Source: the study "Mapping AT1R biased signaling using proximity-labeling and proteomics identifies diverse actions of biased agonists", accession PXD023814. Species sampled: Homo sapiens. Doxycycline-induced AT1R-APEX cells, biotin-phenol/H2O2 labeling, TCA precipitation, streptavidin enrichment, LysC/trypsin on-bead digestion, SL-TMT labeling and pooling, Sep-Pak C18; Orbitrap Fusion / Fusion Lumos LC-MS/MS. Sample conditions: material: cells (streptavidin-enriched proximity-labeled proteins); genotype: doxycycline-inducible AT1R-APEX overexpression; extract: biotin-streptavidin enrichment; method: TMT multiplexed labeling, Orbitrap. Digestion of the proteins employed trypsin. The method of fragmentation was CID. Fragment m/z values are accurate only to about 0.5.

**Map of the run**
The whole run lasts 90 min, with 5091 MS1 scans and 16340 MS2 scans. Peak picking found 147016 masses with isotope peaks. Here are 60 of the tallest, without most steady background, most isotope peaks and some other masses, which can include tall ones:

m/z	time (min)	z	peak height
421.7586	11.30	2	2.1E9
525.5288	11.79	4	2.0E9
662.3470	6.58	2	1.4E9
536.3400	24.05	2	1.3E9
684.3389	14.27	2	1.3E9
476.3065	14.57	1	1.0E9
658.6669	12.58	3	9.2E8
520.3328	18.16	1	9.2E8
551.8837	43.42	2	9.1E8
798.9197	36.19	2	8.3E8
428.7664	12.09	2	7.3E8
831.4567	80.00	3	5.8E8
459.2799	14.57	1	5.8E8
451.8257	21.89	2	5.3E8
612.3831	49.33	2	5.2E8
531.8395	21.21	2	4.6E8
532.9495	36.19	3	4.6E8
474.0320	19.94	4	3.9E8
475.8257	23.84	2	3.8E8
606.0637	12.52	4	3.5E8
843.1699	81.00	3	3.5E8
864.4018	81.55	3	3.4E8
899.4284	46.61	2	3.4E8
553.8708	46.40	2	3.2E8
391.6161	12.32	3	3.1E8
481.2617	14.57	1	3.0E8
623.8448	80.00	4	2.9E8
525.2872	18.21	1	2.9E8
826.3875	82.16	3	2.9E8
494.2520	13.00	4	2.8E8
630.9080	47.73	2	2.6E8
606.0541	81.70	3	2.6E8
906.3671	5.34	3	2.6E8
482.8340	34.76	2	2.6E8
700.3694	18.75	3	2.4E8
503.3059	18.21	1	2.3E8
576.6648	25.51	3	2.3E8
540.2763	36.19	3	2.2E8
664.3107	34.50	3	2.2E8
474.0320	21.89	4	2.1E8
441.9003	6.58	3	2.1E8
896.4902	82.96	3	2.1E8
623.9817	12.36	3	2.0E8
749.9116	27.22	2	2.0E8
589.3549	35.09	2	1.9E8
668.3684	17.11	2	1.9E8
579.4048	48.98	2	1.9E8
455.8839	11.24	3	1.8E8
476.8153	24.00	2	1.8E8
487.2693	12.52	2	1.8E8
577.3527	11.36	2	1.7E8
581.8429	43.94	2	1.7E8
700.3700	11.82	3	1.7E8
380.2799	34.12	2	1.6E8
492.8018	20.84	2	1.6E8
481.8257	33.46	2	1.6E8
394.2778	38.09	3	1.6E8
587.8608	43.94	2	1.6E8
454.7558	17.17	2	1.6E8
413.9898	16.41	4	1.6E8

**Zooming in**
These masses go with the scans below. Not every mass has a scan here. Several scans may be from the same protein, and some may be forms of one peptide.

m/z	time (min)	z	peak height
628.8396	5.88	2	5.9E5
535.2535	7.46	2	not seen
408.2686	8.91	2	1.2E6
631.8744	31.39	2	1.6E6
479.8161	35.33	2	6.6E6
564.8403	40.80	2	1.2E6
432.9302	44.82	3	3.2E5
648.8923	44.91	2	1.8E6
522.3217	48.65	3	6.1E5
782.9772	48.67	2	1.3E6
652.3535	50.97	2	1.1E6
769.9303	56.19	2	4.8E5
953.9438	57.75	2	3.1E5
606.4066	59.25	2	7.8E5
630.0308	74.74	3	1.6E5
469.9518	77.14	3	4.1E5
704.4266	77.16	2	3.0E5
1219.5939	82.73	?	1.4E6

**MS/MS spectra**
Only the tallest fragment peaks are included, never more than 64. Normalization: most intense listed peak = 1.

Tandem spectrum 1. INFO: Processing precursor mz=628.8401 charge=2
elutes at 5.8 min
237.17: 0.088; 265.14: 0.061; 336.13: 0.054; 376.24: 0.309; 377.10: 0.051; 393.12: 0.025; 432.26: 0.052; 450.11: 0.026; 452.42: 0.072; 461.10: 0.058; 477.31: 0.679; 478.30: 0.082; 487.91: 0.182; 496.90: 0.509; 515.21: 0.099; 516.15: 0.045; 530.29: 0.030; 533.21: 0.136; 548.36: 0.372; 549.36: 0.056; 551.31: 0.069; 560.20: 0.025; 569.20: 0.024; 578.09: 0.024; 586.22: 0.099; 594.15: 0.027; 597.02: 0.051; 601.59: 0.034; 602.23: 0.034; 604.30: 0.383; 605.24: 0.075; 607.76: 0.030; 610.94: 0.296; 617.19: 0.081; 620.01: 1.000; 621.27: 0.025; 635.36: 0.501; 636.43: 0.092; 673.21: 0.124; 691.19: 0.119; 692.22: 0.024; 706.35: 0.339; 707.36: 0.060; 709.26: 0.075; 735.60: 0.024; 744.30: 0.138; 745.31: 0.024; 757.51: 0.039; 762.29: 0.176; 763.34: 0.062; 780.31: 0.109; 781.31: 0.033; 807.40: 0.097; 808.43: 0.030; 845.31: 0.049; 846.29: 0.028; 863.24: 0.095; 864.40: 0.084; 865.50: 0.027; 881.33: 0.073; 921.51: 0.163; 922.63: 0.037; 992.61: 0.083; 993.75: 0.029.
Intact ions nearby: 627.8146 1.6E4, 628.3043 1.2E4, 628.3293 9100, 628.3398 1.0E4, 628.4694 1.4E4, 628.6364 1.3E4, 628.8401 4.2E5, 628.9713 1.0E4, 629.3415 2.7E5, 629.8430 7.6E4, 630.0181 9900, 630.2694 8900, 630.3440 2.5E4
Candidates, best first:
* TYAGGTASATK[TMT6plex] | almost certain
From: Isoform 5 of Calpastatin (CAST, P20810-5)
Ions assigned: a2 at 237.17 | b2 at 265.14 | b3 at 336.13 | y1 at 376.24 | y1 iso1 at 377.10 | b4 at 393.12 | b5 at 450.11 | y2 at 477.31 | y2 iso1 at 478.30 | y9-H2O^2 at 487.91 | y9^2 at 496.90 | y3-H2O at 530.29 | b6-H2O at 533.21 | y3 at 548.36 | y3 iso1 at 549.36 | b6 at 551.31 | b7-H2O at 604.30 | b7-H2O iso1 at 605.24 | p-H2O^2 at 620.01 | y4 at 635.36 | y4 iso1 at 636.43 | b8-H2O at 691.19 | b8-H2O iso1 at 692.22 | y5 at 706.35 | y5 iso1 at 707.36 | b8 at 709.26 | b9-H2O at 762.29 | b9-H2O iso1 at 763.34 | b9 at 780.31 | b9 iso1 at 781.31 | y6 at 807.40 | y6 iso1 at 808.43 | b10 at 881.33 | y8 at 921.51 | y8 iso1 at 922.63 | y9 at 992.61 | y9 iso1 at 993.75

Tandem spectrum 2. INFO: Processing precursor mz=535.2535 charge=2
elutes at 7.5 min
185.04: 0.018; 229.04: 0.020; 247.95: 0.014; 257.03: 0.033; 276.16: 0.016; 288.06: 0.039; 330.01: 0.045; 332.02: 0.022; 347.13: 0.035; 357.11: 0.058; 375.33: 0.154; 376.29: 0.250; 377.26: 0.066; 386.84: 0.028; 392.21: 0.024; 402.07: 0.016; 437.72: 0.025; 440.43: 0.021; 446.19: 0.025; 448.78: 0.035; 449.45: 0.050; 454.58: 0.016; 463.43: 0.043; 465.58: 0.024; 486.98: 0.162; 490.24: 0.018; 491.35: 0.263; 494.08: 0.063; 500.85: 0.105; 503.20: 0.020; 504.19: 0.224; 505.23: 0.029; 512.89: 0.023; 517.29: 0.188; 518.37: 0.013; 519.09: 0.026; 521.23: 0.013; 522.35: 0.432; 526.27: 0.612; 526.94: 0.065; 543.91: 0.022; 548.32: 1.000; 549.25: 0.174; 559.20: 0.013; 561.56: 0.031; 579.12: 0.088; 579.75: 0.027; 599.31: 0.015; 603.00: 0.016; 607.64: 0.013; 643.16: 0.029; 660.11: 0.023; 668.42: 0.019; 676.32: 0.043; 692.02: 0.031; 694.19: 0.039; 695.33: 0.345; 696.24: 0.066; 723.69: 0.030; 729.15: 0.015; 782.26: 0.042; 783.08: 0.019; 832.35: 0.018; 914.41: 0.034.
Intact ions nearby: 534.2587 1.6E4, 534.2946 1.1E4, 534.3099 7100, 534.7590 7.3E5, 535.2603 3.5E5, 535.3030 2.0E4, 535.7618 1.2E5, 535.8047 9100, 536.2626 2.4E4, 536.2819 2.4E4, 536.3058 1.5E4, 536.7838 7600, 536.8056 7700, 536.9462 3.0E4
Candidates, best first:
* GDDSFGDK[TMT6plex] | almost certain
From: Eukaryotic translation initiation factor 4B (EIF4B, P23588)
Ions assigned: b3 at 288.06 | a4 at 347.13 | b4-H2O at 357.11 | b4 at 375.33 | y1 at 376.29 | y1 iso1 at 377.26 | y2 at 491.35 | b5-H2O at 504.19 | b5-H2O iso1 at 505.23 | b5 at 522.35 | p-H2O^2 at 526.27 | y3 at 548.32 | y3 iso1 at 549.25 | b6 at 579.12 | b7-H2O at 676.32 | b7 at 694.19 | y4 at 695.33 | y4 iso1 at 696.24

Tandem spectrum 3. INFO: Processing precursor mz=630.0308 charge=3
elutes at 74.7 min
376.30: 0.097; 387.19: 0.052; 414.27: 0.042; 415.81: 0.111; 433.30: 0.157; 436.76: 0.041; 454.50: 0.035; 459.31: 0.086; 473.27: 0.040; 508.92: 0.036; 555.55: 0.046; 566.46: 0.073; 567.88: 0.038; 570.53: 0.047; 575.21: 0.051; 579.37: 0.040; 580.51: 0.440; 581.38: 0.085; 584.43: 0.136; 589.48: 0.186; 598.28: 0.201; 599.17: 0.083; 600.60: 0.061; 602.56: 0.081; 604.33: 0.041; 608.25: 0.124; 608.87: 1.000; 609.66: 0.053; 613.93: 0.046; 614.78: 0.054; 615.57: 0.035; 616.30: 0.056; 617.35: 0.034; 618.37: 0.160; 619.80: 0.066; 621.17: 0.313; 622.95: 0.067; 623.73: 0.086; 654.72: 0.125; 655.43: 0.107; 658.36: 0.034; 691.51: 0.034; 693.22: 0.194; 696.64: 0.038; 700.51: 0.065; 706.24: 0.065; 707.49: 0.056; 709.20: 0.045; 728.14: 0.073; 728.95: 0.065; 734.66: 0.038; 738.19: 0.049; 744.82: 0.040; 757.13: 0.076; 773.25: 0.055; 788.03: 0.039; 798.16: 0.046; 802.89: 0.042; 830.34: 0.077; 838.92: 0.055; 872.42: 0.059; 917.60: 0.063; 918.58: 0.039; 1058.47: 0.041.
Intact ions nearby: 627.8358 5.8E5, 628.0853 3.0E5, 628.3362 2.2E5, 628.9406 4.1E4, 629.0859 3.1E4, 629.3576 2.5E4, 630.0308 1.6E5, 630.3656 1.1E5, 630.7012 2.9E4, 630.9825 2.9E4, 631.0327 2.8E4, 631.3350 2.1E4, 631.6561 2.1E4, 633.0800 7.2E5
Candidates, best first:
* [TMT6plex]-ALPDM[Oxidation]VVSHLFGK[TMT6plex] | almost certain
From: Protein NDRG1 (NDRG1, Q92597)
Ions assigned: y1 at 376.30 | b2 at 414.27 | y5^2 or y9-H2O^3 at 415.81 | y2 at 433.30 | y6^2 at 459.31 | y7^2 at 508.92 | y3 at 580.51 | y3 iso1 at 581.38 | b9-H2O^2 at 589.48 | b9^2 at 598.28 | b4-H2O at 608.25 | b10^2 at 654.72 | y4 at 693.22 | b6 at 872.42 | y6 at 917.60 | y6 iso1 at 918.58 | b8 at 1058.47

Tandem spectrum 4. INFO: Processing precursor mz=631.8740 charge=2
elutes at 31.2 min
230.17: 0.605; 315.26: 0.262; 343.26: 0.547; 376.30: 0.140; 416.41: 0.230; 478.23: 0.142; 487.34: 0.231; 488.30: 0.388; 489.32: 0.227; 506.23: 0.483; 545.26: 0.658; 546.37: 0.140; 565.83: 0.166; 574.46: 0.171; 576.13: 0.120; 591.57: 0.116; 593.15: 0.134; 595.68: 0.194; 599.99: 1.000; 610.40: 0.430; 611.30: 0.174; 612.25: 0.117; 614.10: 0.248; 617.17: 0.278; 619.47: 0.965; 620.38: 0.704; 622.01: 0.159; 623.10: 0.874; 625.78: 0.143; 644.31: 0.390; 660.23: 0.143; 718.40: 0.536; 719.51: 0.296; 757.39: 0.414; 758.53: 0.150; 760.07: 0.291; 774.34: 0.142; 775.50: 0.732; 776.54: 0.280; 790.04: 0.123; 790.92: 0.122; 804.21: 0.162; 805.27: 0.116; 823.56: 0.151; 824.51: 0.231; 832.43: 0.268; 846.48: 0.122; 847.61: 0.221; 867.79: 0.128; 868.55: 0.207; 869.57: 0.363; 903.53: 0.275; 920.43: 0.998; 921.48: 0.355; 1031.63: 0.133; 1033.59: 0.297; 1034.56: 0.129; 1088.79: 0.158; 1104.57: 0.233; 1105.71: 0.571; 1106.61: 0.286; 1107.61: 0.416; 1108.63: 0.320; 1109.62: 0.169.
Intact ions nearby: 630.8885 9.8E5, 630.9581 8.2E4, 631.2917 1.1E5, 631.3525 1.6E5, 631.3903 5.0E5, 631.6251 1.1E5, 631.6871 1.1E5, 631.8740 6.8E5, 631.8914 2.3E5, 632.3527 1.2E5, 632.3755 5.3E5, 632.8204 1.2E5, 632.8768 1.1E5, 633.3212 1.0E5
Candidates, best first:
* [TMT6plex]-LYLVGGAQGR | almost certain
From: Ephrin-B3 (EFNB3, Q15768)
Ions assigned: a1 at 315.26 | b1 at 343.26 | a2 at 478.23 | y5 at 488.30 | b2 at 506.23 | y6 at 545.26 | y6 iso1 at 546.37 | b3 at 619.47 | p-H2O^2 at 623.10 | y7 at 644.31 | b4 at 718.40 | b4 iso1 at 719.51 | y8 at 757.39 | y8 iso1 at 758.53 | b5 at 775.50 | b5 iso1 at 776.54 | b6 at 832.43 | b7 at 903.53 | y9 at 920.43 | y9 iso1 at 921.48 | b8 at 1031.63

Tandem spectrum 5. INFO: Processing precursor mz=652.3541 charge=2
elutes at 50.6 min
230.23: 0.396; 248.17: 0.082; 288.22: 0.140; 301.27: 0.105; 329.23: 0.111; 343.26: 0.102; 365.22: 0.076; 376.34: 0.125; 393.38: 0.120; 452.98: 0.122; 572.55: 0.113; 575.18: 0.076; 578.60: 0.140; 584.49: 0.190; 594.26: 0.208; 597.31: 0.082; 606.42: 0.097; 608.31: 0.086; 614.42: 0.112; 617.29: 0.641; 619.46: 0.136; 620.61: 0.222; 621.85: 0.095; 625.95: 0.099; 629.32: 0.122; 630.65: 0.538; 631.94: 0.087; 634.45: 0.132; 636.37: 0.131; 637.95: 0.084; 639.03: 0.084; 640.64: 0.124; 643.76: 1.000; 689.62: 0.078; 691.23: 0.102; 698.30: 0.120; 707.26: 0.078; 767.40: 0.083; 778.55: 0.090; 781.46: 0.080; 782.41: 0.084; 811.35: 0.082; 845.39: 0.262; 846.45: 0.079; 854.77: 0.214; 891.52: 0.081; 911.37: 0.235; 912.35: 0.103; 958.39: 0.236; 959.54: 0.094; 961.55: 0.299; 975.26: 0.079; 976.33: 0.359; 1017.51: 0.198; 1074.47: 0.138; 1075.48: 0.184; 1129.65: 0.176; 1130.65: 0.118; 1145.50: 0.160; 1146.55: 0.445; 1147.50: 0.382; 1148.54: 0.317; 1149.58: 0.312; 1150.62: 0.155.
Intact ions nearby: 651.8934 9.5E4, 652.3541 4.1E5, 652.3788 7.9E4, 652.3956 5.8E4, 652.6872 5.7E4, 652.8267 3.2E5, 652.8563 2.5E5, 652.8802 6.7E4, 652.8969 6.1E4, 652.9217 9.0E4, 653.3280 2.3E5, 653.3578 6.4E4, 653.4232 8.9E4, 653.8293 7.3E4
Candidates, best first:
* [TMT6plex]-YGFTFLGNR | almost certain
From: Phospholipid-transporting ATPase IG (ATP11C, Q8NB49)
Ions assigned: y4^2 at 230.23 | a1 at 365.22 | b1 at 393.38 | b3 at 597.31 | y5 at 606.42 | p-H2O^2 at 643.76 | b4 at 698.30 | y6 at 707.26 | b5 at 845.39 | b5 iso1 at 846.45 | y8 at 911.37 | y8 iso1 at 912.35 | b6 at 958.39 | b6 iso1 at 959.54 | b8 at 1129.65 | b8 iso1 at 1130.65

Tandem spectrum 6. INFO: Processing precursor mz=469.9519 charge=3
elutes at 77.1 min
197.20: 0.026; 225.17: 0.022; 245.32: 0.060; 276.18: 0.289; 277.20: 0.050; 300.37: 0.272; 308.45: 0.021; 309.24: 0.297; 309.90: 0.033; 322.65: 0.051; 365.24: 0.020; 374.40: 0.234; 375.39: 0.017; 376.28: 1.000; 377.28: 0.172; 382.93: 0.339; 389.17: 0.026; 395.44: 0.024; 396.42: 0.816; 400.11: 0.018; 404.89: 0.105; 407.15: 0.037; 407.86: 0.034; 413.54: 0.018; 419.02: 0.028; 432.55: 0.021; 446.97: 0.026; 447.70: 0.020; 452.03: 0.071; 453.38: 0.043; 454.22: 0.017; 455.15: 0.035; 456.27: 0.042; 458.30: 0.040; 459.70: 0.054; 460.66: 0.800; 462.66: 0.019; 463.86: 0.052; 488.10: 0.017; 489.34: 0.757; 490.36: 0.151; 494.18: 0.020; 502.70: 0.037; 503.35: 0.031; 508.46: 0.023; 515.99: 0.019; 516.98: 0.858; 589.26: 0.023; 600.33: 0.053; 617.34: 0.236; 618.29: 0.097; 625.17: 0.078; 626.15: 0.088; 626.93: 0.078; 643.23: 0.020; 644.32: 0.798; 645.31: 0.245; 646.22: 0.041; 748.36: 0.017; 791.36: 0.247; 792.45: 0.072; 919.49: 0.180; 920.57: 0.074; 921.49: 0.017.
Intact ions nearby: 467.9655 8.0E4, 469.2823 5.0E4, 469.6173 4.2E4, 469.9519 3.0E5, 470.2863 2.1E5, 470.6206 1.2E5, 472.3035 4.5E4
Candidates, best first:
* [TMT6plex]-DWIFQLK[TMT6plex] | highly likely
From: Netrin receptor UNC5B (UNC5B, Q8IZJ1)
Ions assigned: y3^2 at 309.24 | y4-NH3^2 at 374.40 | y1 at 376.28 | y1 iso1 at 377.28 | y4^2 at 382.93 | b4^2 at 396.42 | b5^2 at 460.66 | y2 at 489.34 | y2 iso1 at 490.36 | a2 at 503.35 | b6^2 at 516.98 | y3-NH3 at 600.33 | y3 at 617.34 | y3 iso1 at 618.29 | b3 at 644.32 | b3 iso1 at 645.31 | b4 at 791.36 | b4 iso1 at 792.45 | b5 at 919.49 | b5 iso1 at 920.57

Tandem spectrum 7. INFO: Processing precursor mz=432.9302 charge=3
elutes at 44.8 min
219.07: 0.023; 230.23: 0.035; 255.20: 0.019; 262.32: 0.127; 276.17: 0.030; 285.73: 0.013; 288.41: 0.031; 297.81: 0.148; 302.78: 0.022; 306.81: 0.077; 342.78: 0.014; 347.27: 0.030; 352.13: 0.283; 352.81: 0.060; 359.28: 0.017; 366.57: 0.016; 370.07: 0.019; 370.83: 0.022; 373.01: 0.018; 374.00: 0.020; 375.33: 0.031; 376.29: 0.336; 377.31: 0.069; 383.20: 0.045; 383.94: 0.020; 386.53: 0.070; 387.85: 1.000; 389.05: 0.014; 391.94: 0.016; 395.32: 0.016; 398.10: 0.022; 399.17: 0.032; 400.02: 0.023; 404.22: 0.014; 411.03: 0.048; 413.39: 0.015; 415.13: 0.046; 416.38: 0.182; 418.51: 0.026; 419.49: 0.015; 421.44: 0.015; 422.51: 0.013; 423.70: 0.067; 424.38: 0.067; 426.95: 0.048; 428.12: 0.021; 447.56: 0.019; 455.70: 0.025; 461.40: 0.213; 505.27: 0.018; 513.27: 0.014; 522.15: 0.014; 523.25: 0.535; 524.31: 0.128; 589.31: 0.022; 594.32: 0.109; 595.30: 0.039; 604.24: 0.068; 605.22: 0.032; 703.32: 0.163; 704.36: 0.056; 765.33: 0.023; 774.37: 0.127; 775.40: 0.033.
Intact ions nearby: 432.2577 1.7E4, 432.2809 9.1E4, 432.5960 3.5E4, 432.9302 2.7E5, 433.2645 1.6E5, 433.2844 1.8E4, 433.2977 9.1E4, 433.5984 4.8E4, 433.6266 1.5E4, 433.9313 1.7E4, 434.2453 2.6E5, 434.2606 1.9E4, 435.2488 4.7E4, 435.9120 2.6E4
Candidates, best first:
* [TMT6plex]-TLC[Carbamidomethyl]VAFK[TMT6plex] | almost certain
From: Phospholipid-transporting ATPase IG (ATP11C, Q8NB49)
Ions assigned: y2^2 at 262.32 | y3^2 at 297.81 | y4^2 at 347.27 | b4^2 at 352.13 | y1 at 376.29 | y1 iso1 at 377.31 | b5^2 at 387.85 | a2 at 416.38 | b6^2 at 461.40 | y2 at 523.25 | y2 iso1 at 524.31 | y3 at 594.32 | y3 iso1 at 595.30 | b3 at 604.24 | b3 iso1 at 605.22 | b4 at 703.32 | b4 iso1 at 704.36 | b5 at 774.37 | b5 iso1 at 775.40

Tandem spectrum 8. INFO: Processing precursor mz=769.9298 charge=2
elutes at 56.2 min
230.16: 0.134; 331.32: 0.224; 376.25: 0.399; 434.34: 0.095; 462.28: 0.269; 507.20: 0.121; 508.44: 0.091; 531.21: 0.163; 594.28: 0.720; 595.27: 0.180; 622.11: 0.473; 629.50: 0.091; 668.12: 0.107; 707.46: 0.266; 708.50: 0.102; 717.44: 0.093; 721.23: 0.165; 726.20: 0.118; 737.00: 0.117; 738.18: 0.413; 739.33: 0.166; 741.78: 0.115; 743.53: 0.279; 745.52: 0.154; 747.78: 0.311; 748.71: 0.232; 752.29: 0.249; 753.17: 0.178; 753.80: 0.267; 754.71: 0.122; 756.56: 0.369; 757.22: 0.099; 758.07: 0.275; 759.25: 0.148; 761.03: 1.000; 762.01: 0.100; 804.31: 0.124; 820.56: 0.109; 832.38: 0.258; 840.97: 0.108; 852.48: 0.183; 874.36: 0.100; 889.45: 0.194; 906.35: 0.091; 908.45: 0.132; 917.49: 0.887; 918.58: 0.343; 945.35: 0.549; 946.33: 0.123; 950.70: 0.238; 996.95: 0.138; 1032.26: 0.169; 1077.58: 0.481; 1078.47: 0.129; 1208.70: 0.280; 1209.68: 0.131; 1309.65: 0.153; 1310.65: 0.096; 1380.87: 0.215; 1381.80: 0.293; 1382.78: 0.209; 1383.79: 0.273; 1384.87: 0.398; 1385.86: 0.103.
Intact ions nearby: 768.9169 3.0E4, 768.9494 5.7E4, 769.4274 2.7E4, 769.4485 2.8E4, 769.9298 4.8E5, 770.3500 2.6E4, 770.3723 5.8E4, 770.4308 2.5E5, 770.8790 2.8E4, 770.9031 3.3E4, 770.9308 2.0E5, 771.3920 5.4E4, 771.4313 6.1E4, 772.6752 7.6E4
Candidates, best first:
* [TMT6plex]-TMC[Carbamidomethyl]PLLSMK[TMT6plex] | almost certain
From: Condensin complex subunit 2 (NCAPH, Q15003)
Ions assigned: b1 at 331.32 | y1 at 376.25 | a2 at 434.34 | b2 at 462.28 | y2 at 507.20 | y3 or a3 at 594.28 | b3 at 622.11 | y4 at 707.46 | y4 iso1 at 708.50 | p-H2O^2 at 761.03 | y5 at 820.56 | b5 at 832.38 | y6 at 917.49 | y6 iso1 at 918.58 | b6 at 945.35 | b6 iso1 at 946.33 | y7 at 1077.58 | y7 iso1 at 1078.47 | y8 at 1208.70 | y8 iso1 at 1209.68

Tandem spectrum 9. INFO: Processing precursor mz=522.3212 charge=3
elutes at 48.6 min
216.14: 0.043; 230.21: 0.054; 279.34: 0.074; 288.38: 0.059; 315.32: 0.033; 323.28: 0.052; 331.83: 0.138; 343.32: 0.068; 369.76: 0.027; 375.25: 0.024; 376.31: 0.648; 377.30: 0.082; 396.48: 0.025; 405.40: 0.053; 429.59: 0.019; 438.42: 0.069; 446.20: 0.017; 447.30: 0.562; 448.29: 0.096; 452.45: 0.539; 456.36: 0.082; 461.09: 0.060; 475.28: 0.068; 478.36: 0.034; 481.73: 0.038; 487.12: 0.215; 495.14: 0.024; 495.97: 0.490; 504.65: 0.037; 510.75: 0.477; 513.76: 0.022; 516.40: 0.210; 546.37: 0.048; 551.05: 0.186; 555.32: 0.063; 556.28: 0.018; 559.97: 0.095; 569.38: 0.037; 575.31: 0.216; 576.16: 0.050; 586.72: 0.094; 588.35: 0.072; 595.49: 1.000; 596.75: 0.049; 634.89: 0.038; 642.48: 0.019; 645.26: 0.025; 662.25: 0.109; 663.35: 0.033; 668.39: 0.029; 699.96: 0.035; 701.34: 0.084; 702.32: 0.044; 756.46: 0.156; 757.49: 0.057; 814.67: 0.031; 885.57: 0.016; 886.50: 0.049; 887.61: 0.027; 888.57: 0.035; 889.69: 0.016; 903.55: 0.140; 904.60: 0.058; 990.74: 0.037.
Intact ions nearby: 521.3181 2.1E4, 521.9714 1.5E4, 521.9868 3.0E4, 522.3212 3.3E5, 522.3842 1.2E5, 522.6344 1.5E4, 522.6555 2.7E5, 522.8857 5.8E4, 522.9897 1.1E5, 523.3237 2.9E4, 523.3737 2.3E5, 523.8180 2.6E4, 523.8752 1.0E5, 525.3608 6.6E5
Candidates, best first:
* [TMT6plex]-LIVSNFSQAK[TMT6plex] | almost certain
From: Inactive tyrosine-protein kinase PEAK1 (PEAK1, Q9H792)
Ions assigned: a1 at 315.32 | y4^2 at 331.83 | b1 at 343.32 | b5-H2O^2 at 369.76 | y1 at 376.31 | y1 iso1 at 377.30 | y5^2 at 405.40 | y2 at 447.30 | y2 iso1 at 448.29 | b6^2 at 452.45 | b2 at 456.36 | b7^2 at 495.97 | p-H2O^3 at 516.40 | b8-H2O^2 at 551.05 | b8^2 at 559.97 | y3 at 575.31 | y3 iso1 at 576.16 | b9^2 at 595.49 | b4 at 642.48 | y4 at 662.25 | y4 iso1 at 663.35 | b5 at 756.46 | b5 iso1 at 757.49 | b6-NH3 at 886.50 | b6-NH3 iso1 at 887.61 | b6 at 903.55 | b6 iso1 at 904.60

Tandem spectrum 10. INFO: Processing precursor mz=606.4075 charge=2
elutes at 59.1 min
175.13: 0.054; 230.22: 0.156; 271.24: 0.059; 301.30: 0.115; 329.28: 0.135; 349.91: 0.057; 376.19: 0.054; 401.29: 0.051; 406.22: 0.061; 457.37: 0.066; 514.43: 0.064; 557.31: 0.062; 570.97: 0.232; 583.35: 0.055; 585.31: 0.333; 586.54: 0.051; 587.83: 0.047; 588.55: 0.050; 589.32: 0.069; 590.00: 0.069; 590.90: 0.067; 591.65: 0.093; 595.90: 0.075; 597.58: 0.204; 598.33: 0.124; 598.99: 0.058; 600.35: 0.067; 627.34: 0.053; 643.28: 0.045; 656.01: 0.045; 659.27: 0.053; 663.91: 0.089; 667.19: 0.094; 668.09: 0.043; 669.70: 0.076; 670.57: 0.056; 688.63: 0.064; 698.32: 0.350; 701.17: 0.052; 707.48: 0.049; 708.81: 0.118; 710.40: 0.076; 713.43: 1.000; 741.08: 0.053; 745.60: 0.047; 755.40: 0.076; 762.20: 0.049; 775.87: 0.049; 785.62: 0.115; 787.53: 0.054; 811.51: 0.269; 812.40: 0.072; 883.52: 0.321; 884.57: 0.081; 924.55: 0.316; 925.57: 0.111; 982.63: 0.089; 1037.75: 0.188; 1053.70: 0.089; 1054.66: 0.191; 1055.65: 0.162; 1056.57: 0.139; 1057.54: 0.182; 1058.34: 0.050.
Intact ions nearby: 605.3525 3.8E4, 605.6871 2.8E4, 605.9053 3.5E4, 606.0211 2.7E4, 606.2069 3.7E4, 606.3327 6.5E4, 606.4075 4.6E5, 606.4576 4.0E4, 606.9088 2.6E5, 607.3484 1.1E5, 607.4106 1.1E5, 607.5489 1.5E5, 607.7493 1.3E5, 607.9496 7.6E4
Candidates, best first:
* [TMT6plex]-VQQILLLR | almost certain
From: Ankyrin repeat domain-containing protein 26 (ANKRD26, Q9UPS8)
Ions assigned: y1 at 175.13 | a1 at 301.30 | b1 at 329.28 | y3 at 401.29 | b2 at 457.37 | y4 at 514.43 | a3 at 557.31 | b3 at 585.31 | p-H2O^2 at 597.58 | p-NH3^2 at 598.33 | y5 at 627.34 | b4 at 698.32 | y6 at 755.40 | b5 at 811.51 | b5 iso1 at 812.40 | y7 at 883.52 | y7 iso1 at 884.57 | b6 at 924.55 | b6 iso1 at 925.57 | b7 at 1037.75

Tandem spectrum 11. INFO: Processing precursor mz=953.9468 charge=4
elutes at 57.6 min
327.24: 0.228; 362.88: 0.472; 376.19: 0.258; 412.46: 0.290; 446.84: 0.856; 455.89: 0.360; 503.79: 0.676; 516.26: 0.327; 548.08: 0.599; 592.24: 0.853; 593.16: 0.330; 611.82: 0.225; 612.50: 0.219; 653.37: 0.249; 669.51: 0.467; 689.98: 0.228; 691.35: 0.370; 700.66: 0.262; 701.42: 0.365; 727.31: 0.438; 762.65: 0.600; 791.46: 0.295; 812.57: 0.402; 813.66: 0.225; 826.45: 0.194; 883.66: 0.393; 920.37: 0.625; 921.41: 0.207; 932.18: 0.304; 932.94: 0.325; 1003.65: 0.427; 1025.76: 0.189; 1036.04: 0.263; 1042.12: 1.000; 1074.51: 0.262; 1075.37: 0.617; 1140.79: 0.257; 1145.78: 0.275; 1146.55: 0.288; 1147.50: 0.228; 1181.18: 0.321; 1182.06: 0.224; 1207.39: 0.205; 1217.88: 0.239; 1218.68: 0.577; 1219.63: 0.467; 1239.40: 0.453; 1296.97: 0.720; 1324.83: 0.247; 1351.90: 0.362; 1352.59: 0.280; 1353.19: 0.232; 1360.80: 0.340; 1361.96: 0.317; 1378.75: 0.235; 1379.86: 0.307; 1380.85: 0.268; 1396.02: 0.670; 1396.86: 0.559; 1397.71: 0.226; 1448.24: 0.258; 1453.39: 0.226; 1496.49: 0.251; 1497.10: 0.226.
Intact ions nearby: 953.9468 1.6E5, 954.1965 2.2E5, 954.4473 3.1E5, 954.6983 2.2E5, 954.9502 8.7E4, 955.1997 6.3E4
Candidates, best first:
* [TMT6plex]-ASAGHAVSIAQDDAGADDWETDPDFVNDVSEK[TMT6plex] and a sodium ion in place of a proton (+21.982 Da), position not fixed by the fragments | highly likely
From: Src substrate cortactin (CTTN, Q14247)
Ions assigned: b5^2 at 327.24 | b6^2 at 362.88 | y1 at 376.19 | b7^2 at 412.46 | b8^2 at 455.89 | b4 at 516.26 | b10^2 at 548.08 | y3 at 592.24 | y3 iso1 at 593.16 | b11^2 at 611.82 | b5 at 653.37 | b12^2 at 669.51 | y10^2 at 689.98 | y4 at 691.35 | b14^2 at 762.65 | b16^2 at 826.45 | b17^2 at 883.66 | y6 at 920.37 | y6 iso1 at 921.41 | y18^2 at 1145.78 | y19^2 at 1181.18 | b22^2 at 1217.88 | y10 at 1378.75 | y23^2 at 1396.02

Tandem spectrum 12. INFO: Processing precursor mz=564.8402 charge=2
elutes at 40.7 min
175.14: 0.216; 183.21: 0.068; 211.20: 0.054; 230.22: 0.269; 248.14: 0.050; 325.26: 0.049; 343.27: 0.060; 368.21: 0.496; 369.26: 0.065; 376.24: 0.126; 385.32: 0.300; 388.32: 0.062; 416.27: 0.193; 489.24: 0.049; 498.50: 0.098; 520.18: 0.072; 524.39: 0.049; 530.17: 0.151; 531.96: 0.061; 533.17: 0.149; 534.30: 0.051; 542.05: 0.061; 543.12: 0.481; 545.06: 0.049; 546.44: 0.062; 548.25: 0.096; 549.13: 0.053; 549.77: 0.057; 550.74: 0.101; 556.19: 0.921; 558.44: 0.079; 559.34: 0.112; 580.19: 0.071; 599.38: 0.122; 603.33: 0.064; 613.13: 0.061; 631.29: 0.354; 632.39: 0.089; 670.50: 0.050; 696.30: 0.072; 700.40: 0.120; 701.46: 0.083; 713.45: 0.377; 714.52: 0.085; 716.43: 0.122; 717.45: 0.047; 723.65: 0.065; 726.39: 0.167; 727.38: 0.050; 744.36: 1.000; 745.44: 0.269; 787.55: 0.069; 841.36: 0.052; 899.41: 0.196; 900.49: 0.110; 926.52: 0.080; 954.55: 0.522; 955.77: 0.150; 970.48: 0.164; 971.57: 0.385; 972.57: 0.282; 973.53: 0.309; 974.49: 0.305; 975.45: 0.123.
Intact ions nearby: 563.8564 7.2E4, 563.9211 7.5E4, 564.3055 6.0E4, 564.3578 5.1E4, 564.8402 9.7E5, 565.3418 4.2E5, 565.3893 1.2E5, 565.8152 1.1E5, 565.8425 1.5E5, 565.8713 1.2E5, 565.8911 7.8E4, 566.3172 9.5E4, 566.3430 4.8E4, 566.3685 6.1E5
Candidates, best first:
* [TMT6plex]-WNTIPLR | almost certain
From: Inactive tyrosine-protein kinase PEAK1 (PEAK1, Q9H792)
Ions assigned: y1 at 175.14 | y3-NH3 at 368.21 | y3-NH3 iso1 at 369.26 | y3 at 385.32 | a1 at 388.32 | b1 at 416.27 | b2 at 530.17 | p-H2O^2 at 556.19 | y5 at 599.38 | a3 at 603.33 | b3 at 631.29 | b3 iso1 at 632.39 | y6 at 713.45 | y6 iso1 at 714.52 | a4 at 716.43 | b4-H2O at 726.39 | b4 at 744.36 | b4 iso1 at 745.44 | b5 at 841.36 | b6 at 954.55

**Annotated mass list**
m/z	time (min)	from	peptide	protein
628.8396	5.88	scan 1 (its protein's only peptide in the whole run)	TYAGGTASATK[TMT6plex]	CAST (rests on one peptide)
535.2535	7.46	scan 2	GDDSFGDK[TMT6plex]	EIF4B
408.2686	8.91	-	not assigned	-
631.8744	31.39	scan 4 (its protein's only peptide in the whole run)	[TMT6plex]-LYLVGGAQGR	EFNB3 (rests on one peptide)
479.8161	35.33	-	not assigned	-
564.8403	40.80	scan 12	[TMT6plex]-WNTIPLR	PEAK1
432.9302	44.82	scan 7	[TMT6plex]-TLC[Carbamidomethyl]VAFK[TMT6plex]	ATP11C
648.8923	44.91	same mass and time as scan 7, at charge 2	[TMT6plex]-TLC[Carbamidomethyl]VAFK[TMT6plex]	ATP11C
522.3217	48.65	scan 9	[TMT6plex]-LIVSNFSQAK[TMT6plex]	PEAK1
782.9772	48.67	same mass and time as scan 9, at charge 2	[TMT6plex]-LIVSNFSQAK[TMT6plex]	PEAK1
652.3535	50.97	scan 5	[TMT6plex]-YGFTFLGNR	ATP11C
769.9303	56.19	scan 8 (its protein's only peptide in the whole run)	[TMT6plex]-TMC[Carbamidomethyl]PLLSMK[TMT6plex]	NCAPH (rests on one peptide)
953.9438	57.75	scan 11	[TMT6plex]-ASAGHAVSIAQDDAGADDWETDPDFVNDVSEK[TMT6plex] with a sodium ion in place of a proton (+21.982 Da); the site is not settled	CTTN
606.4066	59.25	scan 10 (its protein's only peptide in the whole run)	[TMT6plex]-VQQILLLR	ANKRD26 (rests on one peptide)
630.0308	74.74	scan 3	[TMT6plex]-ALPDM[Oxidation]VVSHLFGK[TMT6plex]	NDRG1
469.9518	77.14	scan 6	[TMT6plex]-DWIFQLK[TMT6plex]	UNC5B
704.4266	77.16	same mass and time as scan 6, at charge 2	[TMT6plex]-DWIFQLK[TMT6plex]	UNC5B
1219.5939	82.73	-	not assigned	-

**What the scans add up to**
- Scans 5 and 7: 2 peptides of Phospholipid-transporting ATPase IG (ATP11C, Q8NB49). These scans cover residues 511-519 and 598-604 of its 1132 residues.
- Scans 9 and 12: 2 peptides of Inactive tyrosine-protein kinase PEAK1 (PEAK1, Q9H792). These scans cover residues 291-297 and 1551-1560 of its 1746 residues.